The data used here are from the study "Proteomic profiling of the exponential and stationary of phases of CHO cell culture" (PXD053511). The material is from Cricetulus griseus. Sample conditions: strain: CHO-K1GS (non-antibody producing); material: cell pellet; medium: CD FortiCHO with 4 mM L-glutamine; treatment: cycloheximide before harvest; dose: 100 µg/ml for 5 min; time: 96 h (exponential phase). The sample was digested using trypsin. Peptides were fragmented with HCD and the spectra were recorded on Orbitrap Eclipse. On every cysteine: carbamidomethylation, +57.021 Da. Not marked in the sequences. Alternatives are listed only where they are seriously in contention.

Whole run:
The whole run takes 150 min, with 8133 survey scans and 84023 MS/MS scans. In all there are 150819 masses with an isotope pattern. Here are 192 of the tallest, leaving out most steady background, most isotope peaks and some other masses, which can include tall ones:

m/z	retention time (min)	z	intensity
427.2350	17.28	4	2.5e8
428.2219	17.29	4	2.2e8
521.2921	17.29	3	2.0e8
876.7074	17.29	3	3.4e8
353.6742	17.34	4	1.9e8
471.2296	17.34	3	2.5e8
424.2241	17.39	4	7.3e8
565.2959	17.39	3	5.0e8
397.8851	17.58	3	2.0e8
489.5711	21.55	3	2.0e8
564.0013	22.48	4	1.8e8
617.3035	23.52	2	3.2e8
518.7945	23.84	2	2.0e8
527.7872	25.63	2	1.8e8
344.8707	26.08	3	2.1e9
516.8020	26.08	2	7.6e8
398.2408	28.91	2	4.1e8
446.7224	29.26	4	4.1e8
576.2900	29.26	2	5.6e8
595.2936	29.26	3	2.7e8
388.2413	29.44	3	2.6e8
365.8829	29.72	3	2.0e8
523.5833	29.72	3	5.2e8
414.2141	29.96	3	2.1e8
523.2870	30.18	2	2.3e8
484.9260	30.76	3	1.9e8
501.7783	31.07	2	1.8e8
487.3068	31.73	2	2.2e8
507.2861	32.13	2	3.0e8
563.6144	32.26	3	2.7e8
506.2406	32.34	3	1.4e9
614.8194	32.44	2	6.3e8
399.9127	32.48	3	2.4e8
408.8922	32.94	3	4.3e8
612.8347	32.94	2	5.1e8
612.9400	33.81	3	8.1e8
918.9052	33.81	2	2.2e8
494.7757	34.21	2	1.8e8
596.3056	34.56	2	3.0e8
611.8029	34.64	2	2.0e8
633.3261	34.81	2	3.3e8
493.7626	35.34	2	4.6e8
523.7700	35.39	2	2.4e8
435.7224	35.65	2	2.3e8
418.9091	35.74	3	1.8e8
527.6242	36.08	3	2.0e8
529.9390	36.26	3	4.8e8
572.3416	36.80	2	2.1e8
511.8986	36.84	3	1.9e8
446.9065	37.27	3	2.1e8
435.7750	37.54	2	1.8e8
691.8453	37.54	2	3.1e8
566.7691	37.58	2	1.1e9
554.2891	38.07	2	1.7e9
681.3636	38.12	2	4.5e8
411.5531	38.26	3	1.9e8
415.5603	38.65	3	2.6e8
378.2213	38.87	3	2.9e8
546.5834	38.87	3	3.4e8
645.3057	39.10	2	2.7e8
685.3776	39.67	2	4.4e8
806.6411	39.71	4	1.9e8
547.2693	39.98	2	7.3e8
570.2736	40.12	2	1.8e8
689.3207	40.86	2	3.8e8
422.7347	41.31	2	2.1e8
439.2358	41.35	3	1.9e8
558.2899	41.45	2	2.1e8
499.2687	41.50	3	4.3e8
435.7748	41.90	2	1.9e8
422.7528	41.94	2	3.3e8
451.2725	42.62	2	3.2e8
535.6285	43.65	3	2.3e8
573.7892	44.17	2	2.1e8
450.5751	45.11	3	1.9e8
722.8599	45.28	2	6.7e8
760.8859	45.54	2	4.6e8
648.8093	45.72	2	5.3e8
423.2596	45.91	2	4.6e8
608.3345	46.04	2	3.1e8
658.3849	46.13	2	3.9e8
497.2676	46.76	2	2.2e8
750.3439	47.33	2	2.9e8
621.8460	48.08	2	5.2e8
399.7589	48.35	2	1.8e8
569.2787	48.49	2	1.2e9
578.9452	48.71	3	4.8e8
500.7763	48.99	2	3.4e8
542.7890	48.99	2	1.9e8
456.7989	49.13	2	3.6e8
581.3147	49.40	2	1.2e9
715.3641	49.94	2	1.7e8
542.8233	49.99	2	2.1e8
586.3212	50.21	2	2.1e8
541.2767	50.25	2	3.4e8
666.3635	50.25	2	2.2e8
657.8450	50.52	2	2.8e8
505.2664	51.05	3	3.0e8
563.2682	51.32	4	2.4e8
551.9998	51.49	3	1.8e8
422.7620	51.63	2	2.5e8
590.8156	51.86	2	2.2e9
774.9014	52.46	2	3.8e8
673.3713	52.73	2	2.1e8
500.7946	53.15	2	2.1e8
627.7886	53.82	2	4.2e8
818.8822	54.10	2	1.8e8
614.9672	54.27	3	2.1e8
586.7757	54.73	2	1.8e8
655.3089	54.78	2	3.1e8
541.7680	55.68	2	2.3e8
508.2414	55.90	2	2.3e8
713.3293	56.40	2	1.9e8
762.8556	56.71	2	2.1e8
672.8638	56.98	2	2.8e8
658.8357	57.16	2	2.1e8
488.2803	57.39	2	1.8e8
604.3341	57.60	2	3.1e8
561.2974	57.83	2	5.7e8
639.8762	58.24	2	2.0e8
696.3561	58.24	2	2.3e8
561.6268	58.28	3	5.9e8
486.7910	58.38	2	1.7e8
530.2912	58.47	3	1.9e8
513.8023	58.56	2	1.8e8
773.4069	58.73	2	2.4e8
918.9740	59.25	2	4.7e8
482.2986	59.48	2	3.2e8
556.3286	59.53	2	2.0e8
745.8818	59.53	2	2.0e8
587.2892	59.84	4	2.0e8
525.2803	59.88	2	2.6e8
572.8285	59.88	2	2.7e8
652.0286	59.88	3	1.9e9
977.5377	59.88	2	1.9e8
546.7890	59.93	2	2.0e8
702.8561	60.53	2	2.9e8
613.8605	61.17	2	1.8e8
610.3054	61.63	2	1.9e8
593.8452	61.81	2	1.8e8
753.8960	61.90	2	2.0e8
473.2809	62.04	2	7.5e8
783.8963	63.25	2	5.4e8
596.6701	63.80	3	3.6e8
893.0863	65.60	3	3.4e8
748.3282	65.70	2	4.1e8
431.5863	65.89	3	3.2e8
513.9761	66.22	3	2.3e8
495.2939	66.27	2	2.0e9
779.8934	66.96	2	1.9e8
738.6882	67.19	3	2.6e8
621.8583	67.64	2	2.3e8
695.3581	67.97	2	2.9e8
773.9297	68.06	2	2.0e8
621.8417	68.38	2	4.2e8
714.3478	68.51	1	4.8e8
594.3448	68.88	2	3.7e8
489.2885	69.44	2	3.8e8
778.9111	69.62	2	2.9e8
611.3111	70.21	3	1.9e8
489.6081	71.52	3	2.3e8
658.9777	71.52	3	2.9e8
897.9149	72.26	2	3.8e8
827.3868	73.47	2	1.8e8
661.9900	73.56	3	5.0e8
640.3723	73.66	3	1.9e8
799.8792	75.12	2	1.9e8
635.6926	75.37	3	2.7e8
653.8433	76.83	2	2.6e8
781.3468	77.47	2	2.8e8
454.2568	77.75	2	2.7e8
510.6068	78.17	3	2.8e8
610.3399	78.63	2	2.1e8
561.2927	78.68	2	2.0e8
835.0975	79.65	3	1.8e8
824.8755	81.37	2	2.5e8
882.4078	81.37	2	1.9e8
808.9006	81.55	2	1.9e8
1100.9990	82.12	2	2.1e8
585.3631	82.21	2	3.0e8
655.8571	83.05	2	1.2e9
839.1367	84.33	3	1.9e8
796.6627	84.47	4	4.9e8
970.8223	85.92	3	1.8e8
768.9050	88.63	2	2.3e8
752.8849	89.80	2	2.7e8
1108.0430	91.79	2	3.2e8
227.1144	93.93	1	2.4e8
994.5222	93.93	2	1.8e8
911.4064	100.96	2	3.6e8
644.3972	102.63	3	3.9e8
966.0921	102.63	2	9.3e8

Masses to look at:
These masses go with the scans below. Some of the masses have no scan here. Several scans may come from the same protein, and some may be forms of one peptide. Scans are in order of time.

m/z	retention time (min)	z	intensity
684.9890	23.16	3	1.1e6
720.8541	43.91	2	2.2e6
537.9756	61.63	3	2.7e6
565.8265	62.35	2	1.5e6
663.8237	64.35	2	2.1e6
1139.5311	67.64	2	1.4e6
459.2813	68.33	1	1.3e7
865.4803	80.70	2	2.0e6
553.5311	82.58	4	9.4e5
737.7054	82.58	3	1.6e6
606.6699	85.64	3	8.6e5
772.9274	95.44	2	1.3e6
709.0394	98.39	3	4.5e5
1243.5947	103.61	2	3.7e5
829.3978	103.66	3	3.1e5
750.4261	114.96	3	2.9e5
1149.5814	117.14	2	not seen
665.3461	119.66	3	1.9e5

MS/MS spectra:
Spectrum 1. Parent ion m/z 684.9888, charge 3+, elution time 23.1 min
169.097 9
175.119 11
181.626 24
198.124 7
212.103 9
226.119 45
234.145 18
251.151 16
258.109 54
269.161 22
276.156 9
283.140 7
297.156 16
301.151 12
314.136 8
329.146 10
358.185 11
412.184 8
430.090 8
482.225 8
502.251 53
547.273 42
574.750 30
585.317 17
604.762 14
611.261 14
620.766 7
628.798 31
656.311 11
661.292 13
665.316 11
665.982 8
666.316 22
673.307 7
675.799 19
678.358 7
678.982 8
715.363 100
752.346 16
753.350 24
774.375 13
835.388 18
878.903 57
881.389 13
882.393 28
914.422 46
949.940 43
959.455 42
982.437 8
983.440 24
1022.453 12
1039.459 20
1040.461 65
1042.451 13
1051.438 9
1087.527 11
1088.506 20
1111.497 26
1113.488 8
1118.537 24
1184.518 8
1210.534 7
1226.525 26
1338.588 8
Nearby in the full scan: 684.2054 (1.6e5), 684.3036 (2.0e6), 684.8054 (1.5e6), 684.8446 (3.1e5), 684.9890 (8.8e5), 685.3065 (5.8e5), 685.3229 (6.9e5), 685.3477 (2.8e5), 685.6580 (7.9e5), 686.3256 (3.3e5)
Peak identities: a3 (198.12) | b3 (226.12) | y2 (234.15) | a4 (269.16) | b4 (297.16) | internal PTD (314.14) | y7++ (358.19) | internal PAPTD (482.23) | y5 (547.27) | b13-H2O++ (611.26) | y13++ (656.31) | b14-NH3++ (661.29) | y20+++ (665.98) | precursor-H2O+++ (678.98) | y7 (715.36) | y16++ (835.39) | y17++ (878.90) | y18++ (914.42) | y19++ (949.94) | y11 (1087.53) | b14 (1338.59)
Proposed peptide: GPAASTQESHGDTVPAPTDSK
Match confidence: fairly confident
Source protein: Condensin complex subunit 1 (Ncapd2, G3GUM5)
Another precursor seems to contribute: AADAGTESYPEEK, charge 2, m/z 684.30; its peaks: b3 (258.11) | y2 (276.16) | b4 (329.15) | y4 (502.25) | y5 (665.32) | y6 (752.35) | y7 (881.39) | y8 (982.44) | y9 (1039.46)

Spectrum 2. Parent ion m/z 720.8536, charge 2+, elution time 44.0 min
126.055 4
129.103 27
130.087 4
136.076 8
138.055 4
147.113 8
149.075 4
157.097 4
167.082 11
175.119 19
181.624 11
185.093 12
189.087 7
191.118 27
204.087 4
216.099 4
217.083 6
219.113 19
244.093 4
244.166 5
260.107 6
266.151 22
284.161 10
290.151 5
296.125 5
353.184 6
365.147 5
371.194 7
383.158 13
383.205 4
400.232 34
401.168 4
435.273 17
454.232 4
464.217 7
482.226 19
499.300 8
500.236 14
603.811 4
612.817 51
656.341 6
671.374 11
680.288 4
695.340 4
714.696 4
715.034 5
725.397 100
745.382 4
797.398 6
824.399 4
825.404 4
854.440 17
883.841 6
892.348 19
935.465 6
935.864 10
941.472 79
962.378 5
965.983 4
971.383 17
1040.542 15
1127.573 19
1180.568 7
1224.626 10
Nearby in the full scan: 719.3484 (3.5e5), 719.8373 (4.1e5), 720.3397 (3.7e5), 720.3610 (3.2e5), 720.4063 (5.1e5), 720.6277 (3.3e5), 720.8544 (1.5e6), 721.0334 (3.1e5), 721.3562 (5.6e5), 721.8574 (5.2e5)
Peak identities: internal PS-CO (157.10) | internal PS-H2O (167.08) | y1 (175.12) | internal PS (185.09) | a2 (189.09) | b2 (217.08) | internal PSV-H2O (266.15) | internal PSV (284.16) | b3-H2O (296.13) | internal PSVS (371.19) | b4-H2O (383.16) | y3-NH3 (383.21) | y3 (400.23) | b4 (401.17) | internal EVPQ (454.23) | b5-H2O (482.23) | y4 (499.30) | b5 (500.24) | y11-H2O++ (603.81) | y11++ (612.82) | y6 (725.40) | y7 (854.44) | y8 (941.47) | y9 (1040.54) | y10 (1127.57) | y11 (1224.63)
Proposed peptide: DTPSVSEPEVPQR
Match confidence: confident
Source protein: Condensin complex subunit 1 (Ncapd2, G3GUM5)

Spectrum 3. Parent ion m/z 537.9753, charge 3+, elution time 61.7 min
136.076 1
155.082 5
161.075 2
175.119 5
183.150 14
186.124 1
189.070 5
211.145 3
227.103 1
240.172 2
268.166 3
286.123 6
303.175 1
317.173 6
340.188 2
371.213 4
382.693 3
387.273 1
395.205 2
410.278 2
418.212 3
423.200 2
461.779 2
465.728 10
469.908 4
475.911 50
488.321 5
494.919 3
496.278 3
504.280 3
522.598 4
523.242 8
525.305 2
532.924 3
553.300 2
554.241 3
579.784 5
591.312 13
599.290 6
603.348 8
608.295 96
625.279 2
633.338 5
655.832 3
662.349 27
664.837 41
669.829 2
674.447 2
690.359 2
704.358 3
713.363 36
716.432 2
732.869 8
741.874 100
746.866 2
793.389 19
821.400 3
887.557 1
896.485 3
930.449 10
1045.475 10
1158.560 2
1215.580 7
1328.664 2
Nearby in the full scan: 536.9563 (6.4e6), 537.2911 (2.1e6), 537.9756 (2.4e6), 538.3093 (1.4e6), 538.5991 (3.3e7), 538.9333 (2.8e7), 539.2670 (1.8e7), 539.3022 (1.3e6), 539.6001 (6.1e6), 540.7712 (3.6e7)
Peak identities: y1 (175.12) | b2 (186.12) | y3 (387.27) | y4 (488.32) | b10-H2O++ (496.28) | b5 (525.31) | y5 (603.35) | y6 (716.43) | b9 (896.49)
Proposed peptide: GKPEIIGSNLDTLVR
Match confidence: fairly confident
Source protein: Condensin complex subunit 1 (Ncapd2, G3GUM5)
Another precursor seems to contribute: MGPIGLDHMASSIER, charge 3, m/z 538.60; its peaks: b2 (189.07) | b3 (286.12) | y4 (504.28) | y5 (591.31) | y6 (662.35) | y7 (793.39) | b8 (821.40) | y8 (930.45) | y9 (1045.48) | y10 (1158.56) | y11 (1215.58) | y12 (1328.66)

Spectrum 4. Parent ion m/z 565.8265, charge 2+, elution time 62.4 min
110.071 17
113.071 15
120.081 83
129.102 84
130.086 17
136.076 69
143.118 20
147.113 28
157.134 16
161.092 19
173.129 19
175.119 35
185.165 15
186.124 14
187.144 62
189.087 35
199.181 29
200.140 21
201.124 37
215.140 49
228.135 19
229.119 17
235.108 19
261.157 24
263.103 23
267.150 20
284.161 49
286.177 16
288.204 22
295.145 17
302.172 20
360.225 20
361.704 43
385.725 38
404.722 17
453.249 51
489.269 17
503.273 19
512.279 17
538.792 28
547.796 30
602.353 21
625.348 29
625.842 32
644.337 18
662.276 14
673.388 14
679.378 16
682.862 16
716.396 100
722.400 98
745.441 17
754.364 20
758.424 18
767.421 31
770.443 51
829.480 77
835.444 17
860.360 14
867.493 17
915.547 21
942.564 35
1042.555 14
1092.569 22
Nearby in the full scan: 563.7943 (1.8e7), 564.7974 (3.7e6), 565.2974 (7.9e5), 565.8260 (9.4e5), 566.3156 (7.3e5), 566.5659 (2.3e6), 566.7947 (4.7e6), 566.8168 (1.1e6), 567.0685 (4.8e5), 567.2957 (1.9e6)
Peak identities: y1-H2O (129.10) | y1-NH3 (130.09) | y1 (147.11) | a2 (161.09) | y2-H2O (186.12) | b2 (189.09) | y3 (261.16) | b3-H2O (284.16) | b3 (302.17) | y4 (360.23) | y5 (489.27) | y6 (602.35) | y7 (716.40) | y8 (829.48) | y9 (942.56)
Proposed peptide: TSLINLEVGGK
Match confidence: confident
Source protein: Condensin complex subunit 1 (Ncapd2, G3GUM5)

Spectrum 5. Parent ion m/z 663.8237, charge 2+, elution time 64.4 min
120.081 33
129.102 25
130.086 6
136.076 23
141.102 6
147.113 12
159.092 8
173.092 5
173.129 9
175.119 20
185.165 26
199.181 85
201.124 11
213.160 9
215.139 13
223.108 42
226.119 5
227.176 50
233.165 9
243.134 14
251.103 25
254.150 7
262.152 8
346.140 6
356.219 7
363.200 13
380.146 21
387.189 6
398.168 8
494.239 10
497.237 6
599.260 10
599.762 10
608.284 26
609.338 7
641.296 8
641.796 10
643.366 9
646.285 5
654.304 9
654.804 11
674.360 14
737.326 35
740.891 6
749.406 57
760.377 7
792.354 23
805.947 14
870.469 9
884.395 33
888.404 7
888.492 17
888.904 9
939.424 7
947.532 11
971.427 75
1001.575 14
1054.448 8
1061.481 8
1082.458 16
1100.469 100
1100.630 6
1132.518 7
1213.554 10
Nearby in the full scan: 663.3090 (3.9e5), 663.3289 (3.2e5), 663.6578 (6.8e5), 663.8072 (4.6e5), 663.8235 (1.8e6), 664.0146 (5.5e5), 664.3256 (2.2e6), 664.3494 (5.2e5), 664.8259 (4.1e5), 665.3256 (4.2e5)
Peak identities: imm. F (120.08) | y1 (175.12) | a2 (199.18) | internal LE-CO (215.14) | b2 (227.18) | internal LE (243.13) | y2 (262.15) | b3 (356.22) | y3 (363.20) | y4 (494.24) | y5 (608.28) | y6 (737.33) | y7 (884.40) | y8 (971.43) | y9-H2O (1082.46) | y9 (1100.47) | y10 (1213.55)
Proposed peptide: LLESFENMTSR
Match confidence: confident
Source protein: Condensin complex subunit 1 (Ncapd2, G3GUM5)

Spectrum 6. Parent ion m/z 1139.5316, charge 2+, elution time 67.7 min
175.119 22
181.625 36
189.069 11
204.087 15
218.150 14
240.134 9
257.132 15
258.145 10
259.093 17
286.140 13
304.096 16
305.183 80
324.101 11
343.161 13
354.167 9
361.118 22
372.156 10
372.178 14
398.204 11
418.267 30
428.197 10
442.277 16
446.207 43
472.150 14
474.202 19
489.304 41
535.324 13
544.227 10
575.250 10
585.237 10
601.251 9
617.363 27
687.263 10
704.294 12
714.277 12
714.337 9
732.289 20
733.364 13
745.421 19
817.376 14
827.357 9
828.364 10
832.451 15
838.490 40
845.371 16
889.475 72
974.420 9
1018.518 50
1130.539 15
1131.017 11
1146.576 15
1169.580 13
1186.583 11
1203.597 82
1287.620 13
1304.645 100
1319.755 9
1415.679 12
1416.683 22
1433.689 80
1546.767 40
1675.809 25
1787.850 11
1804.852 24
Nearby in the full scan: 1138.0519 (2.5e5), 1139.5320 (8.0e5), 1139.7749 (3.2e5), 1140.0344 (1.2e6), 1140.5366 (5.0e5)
Peak identities: b2 (189.07) | y2 (218.15) | internal EE (259.09) | internal DGI (286.14) | b3 (304.10) | y3 (305.18) | internal IEE-H2O (354.17) | b4 (361.12) | internal IEE (372.18) | y4 (418.27) | a5 (446.21) | b5 (474.20) | y5 (489.30) | b6-H2O (585.24) | y6 (617.36) | a7 (704.29) | b7-H2O (714.28) | b7 (732.29) | y7 (745.42) | a8 (817.38) | b8-H2O (827.36) | y8 (832.45) | b8 (845.37) | y9 (889.48) | b9 (974.42) | y10 (1018.52) | precursor-NH3++ (1131.02) | y11 (1146.58) | y12 (1203.60) | y13-NH3 (1287.62) | y13 (1304.65) | y14-H2O (1415.68) | y14 (1433.69) | y15 (1546.77) | y16 (1675.81) | y17 (1804.85)
Proposed peptide: GMDGIEELETGQEGSQQALSAK
Match confidence: confident
Source protein: Condensin complex subunit 1 (Ncapd2, G3GUM5)

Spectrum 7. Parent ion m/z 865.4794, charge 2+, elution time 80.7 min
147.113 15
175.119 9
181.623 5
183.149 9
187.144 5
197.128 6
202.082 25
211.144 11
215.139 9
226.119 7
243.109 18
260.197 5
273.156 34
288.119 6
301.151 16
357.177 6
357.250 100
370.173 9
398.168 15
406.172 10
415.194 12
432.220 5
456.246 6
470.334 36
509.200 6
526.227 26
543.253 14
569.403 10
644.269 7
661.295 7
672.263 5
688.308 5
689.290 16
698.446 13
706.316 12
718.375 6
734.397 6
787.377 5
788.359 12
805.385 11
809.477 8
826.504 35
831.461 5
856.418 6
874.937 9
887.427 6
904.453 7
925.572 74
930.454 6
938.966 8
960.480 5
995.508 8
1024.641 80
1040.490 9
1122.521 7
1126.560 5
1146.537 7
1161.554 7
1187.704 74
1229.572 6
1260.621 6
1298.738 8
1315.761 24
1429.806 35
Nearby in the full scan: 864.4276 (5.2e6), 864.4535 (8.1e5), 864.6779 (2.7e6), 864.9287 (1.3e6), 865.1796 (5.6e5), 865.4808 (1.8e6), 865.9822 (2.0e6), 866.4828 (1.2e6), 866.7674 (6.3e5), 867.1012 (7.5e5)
Peak identities: y1 (147.11) | internal LP-CO (183.15) | b3 (202.08) | internal LP (211.14) | internal NQ (243.11) | y2 (260.20) | a4 (273.16) | b4 (301.15) | internal VQE (357.18) | y3 (357.25) | b5-NH3 (398.17) | internal NQY (406.17) | b5 (415.19) | internal VVQE (456.25) | y4 (470.33) | b6-NH3 (526.23) | b6 (543.25) | y5 (569.40) | b7-H2O (688.31) | b7-NH3 (689.29) | y6 (698.45) | b7 (706.32) | b8-H2O (787.38) | b8-NH3 (788.36) | b8 (805.39) | y7-NH3 (809.48) | y7 (826.50) | b9-NH3 (887.43) | b9 (904.45) | y8 (925.57) | y9 (1024.64) | b11 (1161.55) | y10 (1187.70) | b12 (1260.62) | y11-NH3 (1298.74) | y11 (1315.76) | y12 (1429.81)
Proposed peptide: SGGVNQYVVQEVLPIK
Match confidence: confident
Source protein: Condensin complex subunit 1 (Ncapd2, G3GUM5)

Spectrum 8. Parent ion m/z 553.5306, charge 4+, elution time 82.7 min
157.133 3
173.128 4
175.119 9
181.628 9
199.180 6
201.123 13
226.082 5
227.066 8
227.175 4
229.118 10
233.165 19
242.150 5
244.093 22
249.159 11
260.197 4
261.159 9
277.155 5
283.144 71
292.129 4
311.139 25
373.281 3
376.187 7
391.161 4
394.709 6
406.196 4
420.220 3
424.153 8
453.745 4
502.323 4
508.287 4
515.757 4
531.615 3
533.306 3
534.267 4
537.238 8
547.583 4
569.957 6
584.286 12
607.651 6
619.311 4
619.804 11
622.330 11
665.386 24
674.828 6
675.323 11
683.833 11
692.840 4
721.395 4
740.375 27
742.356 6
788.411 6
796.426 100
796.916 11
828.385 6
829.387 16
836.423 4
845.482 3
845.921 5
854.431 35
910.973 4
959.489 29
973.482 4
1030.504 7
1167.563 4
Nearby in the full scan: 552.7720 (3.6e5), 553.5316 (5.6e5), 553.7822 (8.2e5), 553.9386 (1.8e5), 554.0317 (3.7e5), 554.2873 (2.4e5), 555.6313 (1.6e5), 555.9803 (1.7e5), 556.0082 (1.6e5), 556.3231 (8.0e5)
Peak identities: y1 (175.12) | b2-H2O (226.08) | b2-NH3 (227.07) | b2 (244.09) | internal FLD (376.19) | b3 (391.16) | y4 (508.29) | y9++ (515.76) | y14+++ (531.62) | y15+++ (569.96) | y10++ (584.29) | y16+++ (607.65) | y5 (622.33) | y12-H2O++ (674.83) | y12-NH3++ (675.32) | y12++ (683.83) | y6 (721.40) | y13++ (740.38) | y14-NH3++ (788.41) | y14++ (796.92) | y7 (836.42) | y15-NH3++ (845.92) | y15++ (854.43) | y16++ (910.97) | y9 (1030.50) | y10 (1167.56)
Proposed peptide: DQFLDILQAHGHDVNSFVR
Match confidence: confident
Source protein: Condensin complex subunit 1 (Ncapd2, G3GUM5)

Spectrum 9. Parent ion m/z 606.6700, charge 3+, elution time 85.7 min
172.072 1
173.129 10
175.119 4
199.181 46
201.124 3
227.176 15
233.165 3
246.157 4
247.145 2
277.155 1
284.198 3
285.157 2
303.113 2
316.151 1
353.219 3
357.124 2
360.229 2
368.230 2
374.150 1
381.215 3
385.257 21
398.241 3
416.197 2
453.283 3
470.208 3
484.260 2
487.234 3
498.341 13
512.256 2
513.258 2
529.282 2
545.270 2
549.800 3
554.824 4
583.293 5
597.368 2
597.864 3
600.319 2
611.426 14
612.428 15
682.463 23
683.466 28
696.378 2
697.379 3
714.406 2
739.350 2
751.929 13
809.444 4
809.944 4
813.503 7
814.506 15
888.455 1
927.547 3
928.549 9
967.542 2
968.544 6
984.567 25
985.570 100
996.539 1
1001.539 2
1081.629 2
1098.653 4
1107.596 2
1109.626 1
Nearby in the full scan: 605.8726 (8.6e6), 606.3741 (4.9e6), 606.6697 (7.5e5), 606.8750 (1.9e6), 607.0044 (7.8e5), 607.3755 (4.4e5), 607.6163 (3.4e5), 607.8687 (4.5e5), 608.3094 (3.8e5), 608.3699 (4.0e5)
Peak identities: a2 (173.13) | b2 (201.12) | b3 (316.15) | y13++ (751.93) | y14++ (809.44) | y14++ iso1 (809.94) | y9 (1107.60)
Proposed peptide: SIDPGLKEDTLEFLIK
Match confidence: tentative
Source protein: Condensin complex subunit 1 (Ncapd2, G3GUM5), if the peptide is right
Another precursor seems to contribute: LIGNMALLPIR, charge 2, m/z 605.87; its peaks: y1 (175.12) | b2 (227.18) | b3 (284.20) | y3 (385.26) | b4 (398.24) | y4 (498.34) | b5 (529.28) | b6 (600.32) | y5 (611.43) | y6 (682.46) | y7 (813.50) | y8 (927.55) | y9 (984.57)

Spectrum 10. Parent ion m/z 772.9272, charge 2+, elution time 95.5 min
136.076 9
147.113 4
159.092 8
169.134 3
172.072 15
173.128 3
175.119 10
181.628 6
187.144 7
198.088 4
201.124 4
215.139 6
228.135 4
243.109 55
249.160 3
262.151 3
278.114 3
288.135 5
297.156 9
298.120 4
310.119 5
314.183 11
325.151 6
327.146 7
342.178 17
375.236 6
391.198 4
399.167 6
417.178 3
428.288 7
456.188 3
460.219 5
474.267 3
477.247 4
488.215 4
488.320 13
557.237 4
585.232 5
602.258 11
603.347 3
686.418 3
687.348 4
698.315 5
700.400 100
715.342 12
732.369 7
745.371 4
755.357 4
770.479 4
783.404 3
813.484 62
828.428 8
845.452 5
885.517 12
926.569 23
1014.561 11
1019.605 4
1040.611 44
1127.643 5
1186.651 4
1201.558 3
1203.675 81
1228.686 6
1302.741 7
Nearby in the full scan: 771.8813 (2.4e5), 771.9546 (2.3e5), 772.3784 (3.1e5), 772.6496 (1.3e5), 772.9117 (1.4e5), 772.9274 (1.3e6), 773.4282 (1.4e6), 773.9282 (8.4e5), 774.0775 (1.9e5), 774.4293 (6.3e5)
Peak identities: imm. Y (136.08) | b2 (172.07) | internal IS-CO (173.13) | y1 (175.12) | internal IS (201.12) | internal NL (228.14) | b3 (243.11) | y2 (262.15) | internal YN (278.11) | a4 (314.18) | b4-NH3 (325.15) | b4 (342.18) | y3 (375.24) | internal YNL (391.20) | b5-NH3 (488.22) | y4 (488.32) | b6-NH3 (602.26) | y5 (603.35) | y6 (700.40) | b7-NH3 (715.34) | b7 (732.37) | y7 (813.48) | b8-NH3 (828.43) | b8 (845.45) | y8 (926.57) | y9 (1040.61) | y10-NH3 (1186.65) | y10 (1203.68) | y11 (1302.74)
Proposed peptide: GNAVYNLLPDIISR
Match confidence: confident
Source protein: Condensin complex subunit 1 (Ncapd2, G3GUM5)
Another precursor seems to contribute: EWTLEAGALVLADR, charge 2, m/z 772.41; its peaks: b3 (417.18) | y4 (474.27) | y6 (686.42) | y9 (885.52) | y10 (1014.56) | y11 (1127.64) | y12 (1228.69)

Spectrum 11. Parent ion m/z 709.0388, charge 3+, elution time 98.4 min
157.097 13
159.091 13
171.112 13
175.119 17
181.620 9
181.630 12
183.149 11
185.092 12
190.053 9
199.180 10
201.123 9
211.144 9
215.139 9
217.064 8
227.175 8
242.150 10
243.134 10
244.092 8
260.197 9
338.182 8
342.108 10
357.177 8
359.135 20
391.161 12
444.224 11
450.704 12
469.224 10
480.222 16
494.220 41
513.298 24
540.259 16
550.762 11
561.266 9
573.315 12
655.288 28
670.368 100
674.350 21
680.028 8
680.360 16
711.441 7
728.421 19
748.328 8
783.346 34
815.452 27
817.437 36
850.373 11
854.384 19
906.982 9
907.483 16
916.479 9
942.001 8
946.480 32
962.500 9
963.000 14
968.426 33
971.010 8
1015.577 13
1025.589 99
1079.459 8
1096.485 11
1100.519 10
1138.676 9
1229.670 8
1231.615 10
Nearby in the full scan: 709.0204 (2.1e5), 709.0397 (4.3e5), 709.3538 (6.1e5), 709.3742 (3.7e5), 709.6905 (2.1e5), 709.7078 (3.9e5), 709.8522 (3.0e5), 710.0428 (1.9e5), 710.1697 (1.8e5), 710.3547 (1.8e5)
Peak identities: a2 (157.10) | b2 (185.09) | y2 (260.20) | internal NFE (391.16) | b8++ (494.22) | y9++ (513.30) | b9++ (550.76) | y17+++ (680.03) | y17+++ iso1 (680.36) | y6 (728.42) | y7 (815.45) | b7 (850.37) | y15++ (906.98) | y15++ iso1 (907.48) | y16-NH3++ (962.50) | y16-NH3++ iso1 (963.00) | y16++ (971.01) | y9 (1025.59) | b9 (1100.52) | y10 (1138.68)
Proposed peptide: SPQNFEFHLPLSPEELLK
Match confidence: fairly confident
Source protein: Condensin complex subunit 1 (Ncapd2, G3GUM5)
Another precursor seems to contribute: AVFDQIIELQNAQDAMYR, charge 3, m/z 709.02; its peaks: b2 (171.11) | y1 (175.12) | y2 (338.18) | y3 (469.22) | y4 (540.26) | b5 (561.27) | y5 (655.29) | b6 (674.35) | y6 (783.35) | y7 (854.38) | b8 (916.48) | y8 (968.43) | y9 (1096.49)

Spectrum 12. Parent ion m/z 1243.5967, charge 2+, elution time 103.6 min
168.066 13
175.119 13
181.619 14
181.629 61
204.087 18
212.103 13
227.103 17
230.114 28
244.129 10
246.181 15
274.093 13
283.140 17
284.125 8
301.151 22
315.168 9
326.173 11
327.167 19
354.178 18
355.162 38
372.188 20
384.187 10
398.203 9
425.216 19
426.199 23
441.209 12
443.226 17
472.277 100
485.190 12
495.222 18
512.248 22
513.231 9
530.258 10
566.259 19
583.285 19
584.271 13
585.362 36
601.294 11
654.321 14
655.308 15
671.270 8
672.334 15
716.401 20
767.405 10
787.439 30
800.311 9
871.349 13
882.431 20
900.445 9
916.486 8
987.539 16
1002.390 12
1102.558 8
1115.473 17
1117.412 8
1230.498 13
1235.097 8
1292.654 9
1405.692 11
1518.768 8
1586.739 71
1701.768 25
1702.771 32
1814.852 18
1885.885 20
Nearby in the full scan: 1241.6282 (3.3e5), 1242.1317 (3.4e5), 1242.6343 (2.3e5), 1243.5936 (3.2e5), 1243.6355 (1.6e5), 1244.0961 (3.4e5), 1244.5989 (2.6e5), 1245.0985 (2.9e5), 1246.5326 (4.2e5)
Peak identities: b2-H2O (212.10) | internal PE (227.10) | b2 (230.11) | internal TAA (244.13) | y2 (246.18) | b3-H2O (283.14) | b3-NH3 (284.13) | b3 (301.15) | internal TAAA (315.17) | internal LDP (326.17) | b4-H2O (354.18) | b4-NH3 (355.16) | b4 (372.19) | b5-H2O (425.22) | b5-NH3 (426.20) | b5 (443.23) | y4 (472.28) | internal PEEE (485.19) | b6-H2O (512.25) | b6-NH3 (513.23) | b6 (530.26) | b7-H2O (583.29) | b7-NH3 (584.27) | y5 (585.36) | b7 (601.29) | b8-H2O (654.32) | b8-NH3 (655.31) | internal PEEEW (671.27) | b8 (672.33) | y6 (716.40) | b9-H2O (767.41) | y7 (787.44) | internal PEEEWE (800.31) | b10-H2O (882.43) | b10 (900.45) | y8 (916.49) | y9 (1102.56) | y13 (1586.74) | y14 (1701.77) | y14 iso1 (1702.77) | y15 (1814.85) | y16 (1885.89)
Proposed peptide: QTAAASAALDPEEEWEAMLPEVK
Match confidence: confident
Source protein: Condensin complex subunit 1 (Ncapd2, G3GUM5)

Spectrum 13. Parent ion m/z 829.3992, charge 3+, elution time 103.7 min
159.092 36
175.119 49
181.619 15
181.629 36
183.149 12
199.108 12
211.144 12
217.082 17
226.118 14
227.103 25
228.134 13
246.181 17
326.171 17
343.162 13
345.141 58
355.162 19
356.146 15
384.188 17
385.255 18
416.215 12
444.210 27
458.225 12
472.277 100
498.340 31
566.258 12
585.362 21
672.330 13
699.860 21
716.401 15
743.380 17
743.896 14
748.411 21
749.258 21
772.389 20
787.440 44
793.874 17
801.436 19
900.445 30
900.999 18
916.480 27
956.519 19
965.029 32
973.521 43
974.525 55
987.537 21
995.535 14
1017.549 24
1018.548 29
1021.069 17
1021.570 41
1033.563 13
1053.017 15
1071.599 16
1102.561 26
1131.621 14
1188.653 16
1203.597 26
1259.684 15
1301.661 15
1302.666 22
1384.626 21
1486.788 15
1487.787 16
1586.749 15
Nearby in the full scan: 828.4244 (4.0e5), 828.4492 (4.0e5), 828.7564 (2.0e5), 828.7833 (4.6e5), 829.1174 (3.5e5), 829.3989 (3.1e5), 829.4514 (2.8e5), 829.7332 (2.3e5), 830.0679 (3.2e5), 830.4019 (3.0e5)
Same neutral mass as scan 12, in a different charge state and at about the same time. The peaks in common include scan 12's y2, y4, y5, y6, y7, y8, y9 and y13.
Peak identities: imm. W (159.09) | y2 (246.18) | internal LDP (326.17) | b4-NH3 (355.16) | internal PEE (356.15) | y4 (472.28) | y5 (585.36) | b8 (672.33) | y6 (716.40) | y7 (787.44) | y13++ (793.87) | b10 (900.45) | y8 (916.48) | y9 (1102.56) | b14 (1384.63) | y13 (1586.75)
Proposed peptide: QTAAASAALDPEEEWEAMLPEVK
Match confidence: fairly confident
Source protein: Condensin complex subunit 1 (Ncapd2, G3GUM5)

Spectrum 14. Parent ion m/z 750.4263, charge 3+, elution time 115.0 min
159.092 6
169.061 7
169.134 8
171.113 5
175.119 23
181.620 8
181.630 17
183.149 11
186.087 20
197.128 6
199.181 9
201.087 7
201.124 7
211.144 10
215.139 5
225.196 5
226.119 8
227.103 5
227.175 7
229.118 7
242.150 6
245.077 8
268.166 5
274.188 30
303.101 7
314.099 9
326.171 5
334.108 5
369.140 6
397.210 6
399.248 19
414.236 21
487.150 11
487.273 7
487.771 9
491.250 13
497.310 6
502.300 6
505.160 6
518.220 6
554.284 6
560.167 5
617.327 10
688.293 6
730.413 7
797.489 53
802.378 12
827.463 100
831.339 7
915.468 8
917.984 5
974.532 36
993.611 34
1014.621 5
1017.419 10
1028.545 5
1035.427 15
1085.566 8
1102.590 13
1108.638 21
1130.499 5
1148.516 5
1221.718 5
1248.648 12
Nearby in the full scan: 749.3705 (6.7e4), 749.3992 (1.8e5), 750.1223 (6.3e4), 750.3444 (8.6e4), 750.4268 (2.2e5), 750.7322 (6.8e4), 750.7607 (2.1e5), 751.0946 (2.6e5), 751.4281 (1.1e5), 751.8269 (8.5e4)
Peak identities: b2-NH3 (169.06) | b2 (186.09) | y2-NH3 (201.12) | internal IGA (242.15) | internal IDP (326.17) | y8++ (399.25) | y10++ (497.31) | y8 (797.49) | b8 (802.38) | b9 (915.47) | y10 (993.61) | b10 (1028.55) | y11 (1108.64) | y12 (1221.72)
Proposed peptide: GQVSEMAVLLIDPVPQIGALAK
Match confidence: fairly confident
Source protein: Condensin complex subunit 1 (Ncapd2, G3GUM5)
Another precursor seems to contribute: EALTDADDFGLQFPIDLDVR, charge 3, m/z 750.70; its peaks: y1 (175.12) | b2 (201.09) | y2 (274.19) | y4 (502.30) | y5 (617.33) | y6 (730.41) | y7 (827.46) | b8 (831.34) | y8 (974.53) | b10 (1035.43) | y9 (1102.59) | b11 (1148.52)

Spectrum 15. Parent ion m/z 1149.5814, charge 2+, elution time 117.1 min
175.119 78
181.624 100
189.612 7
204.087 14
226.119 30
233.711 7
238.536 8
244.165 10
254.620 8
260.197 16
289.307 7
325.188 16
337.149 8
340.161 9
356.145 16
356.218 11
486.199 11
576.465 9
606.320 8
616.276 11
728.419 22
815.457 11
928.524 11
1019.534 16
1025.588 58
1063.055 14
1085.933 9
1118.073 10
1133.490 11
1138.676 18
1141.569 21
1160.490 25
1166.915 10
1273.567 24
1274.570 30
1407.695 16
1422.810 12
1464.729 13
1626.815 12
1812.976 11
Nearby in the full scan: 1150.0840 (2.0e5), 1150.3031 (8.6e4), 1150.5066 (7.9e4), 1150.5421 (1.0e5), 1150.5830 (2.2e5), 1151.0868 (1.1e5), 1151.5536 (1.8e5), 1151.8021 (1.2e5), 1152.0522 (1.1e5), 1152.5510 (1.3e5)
Against scan 11, the neutral mass is about 173.05 Da heavier. Recurring here: that scan's y2, y6, y7, y9 and y10. Moved by the same mass: scan 11's b9 to 1273.57 (b10 here).
Peak identities: y2 (260.20) | internal PQN (340.16) | internal PEE (356.15) | internal ELL (356.22) | b4 (486.20) | internal PQNFE (616.28) | y6 (728.42) | y7 (815.46) | y8 (928.52) | y17++ (1019.53) | y9 (1025.59) | y18++ (1063.06) | y10 (1138.68) | b9 (1160.49) | b10 (1273.57) | b10 iso1 (1274.57) | y12 (1422.81) | y15 (1812.98)
Proposed peptide: [+42.0106]-MSPQNFEFHLPLSPEELLK
Match confidence: confident
Source protein: Condensin complex subunit 1 (Ncapd2, G3GUM5)

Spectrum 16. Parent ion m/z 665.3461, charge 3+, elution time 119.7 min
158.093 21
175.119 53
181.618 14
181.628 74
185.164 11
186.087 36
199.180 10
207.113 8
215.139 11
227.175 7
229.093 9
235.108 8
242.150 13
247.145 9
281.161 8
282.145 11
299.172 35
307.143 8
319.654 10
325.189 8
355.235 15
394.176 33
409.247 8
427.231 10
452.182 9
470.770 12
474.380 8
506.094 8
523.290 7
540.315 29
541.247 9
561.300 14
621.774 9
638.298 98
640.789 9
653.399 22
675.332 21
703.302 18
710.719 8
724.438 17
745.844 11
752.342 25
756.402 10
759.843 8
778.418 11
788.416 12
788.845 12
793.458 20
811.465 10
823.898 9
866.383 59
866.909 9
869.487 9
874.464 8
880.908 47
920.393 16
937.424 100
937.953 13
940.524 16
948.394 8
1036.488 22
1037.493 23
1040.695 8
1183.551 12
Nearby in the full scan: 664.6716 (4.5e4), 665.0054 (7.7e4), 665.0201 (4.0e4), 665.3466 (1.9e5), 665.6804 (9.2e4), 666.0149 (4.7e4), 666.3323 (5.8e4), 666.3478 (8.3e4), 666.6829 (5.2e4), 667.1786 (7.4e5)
Peak identities: a2 (158.09) | b2 (186.09) | internal LL-CO (199.18) | internal SF-CO (207.11) | internal LL (227.18) | internal NN (229.09) | internal SF (235.11) | internal IQ (242.15) | internal FV (247.15) | b3-H2O (281.16) | b3-NH3 (282.15) | b3 (299.17) | y2 (307.14) | y5++ (319.65) | internal IQL (355.24) | y3 (394.18) | b4 (427.23) | b5-NH3 (523.29) | b5 (540.32) | y4 (541.25) | y5 (638.30) | b6 (653.40) | b7 (724.44) | y6 (752.34) | b8-H2O (793.46) | b8 (811.47) | y7 (866.38) | y8-NH3 (920.39) | y8 (937.42) | b9-H2O (940.52) | y9 (1036.49) | y9 iso1 (1037.49) | y10 (1183.55)
Proposed peptide: NAIQLLASFVANNPFSCK
Match confidence: confident
Source protein: Condensin complex subunit 1 (Ncapd2, G3GUM5)

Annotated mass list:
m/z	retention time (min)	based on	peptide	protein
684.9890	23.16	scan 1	GPAASTQESHGDTVPAPTDSK	Ncapd2
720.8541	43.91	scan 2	DTPSVSEPEVPQR	Ncapd2
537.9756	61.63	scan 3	GKPEIIGSNLDTLVR	Ncapd2
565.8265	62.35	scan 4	TSLINLEVGGK	Ncapd2
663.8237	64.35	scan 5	LLESFENMTSR	Ncapd2
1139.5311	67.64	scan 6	GMDGIEELETGQEGSQQALSAK	Ncapd2
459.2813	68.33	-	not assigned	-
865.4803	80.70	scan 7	SGGVNQYVVQEVLPIK	Ncapd2
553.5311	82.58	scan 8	DQFLDILQAHGHDVNSFVR	Ncapd2
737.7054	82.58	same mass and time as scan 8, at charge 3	DQFLDILQAHGHDVNSFVR	Ncapd2
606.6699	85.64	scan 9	SIDPGLKEDTLEFLIK (uncertain)	Ncapd2, if the peptide is right
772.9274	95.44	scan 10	GNAVYNLLPDIISR	Ncapd2
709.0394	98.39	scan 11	SPQNFEFHLPLSPEELLK	Ncapd2
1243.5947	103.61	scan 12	QTAAASAALDPEEEWEAMLPEVK	Ncapd2
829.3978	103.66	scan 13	QTAAASAALDPEEEWEAMLPEVK	Ncapd2
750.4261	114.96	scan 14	GQVSEMAVLLIDPVPQIGALAK	Ncapd2
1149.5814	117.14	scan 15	[+42.0106]-MSPQNFEFHLPLSPEELLK	Ncapd2
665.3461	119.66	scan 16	NAIQLLASFVANNPFSCK	Ncapd2

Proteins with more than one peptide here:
- Scans 1, 2, 3, 4, 5, 6, 7, 8, 10, 11, 12, 13, 14, 15 and 16: 14 peptides of Condensin complex subunit 1 (Ncapd2, G3GUM5). These scans cover residues 1-35, 127-148, 363-381, 423-440, 466-488, 568-601, 775-789, 1119-1140, 1150-1163 and 1286-1307 of its 1391 residues. Scan 9 may belong here too.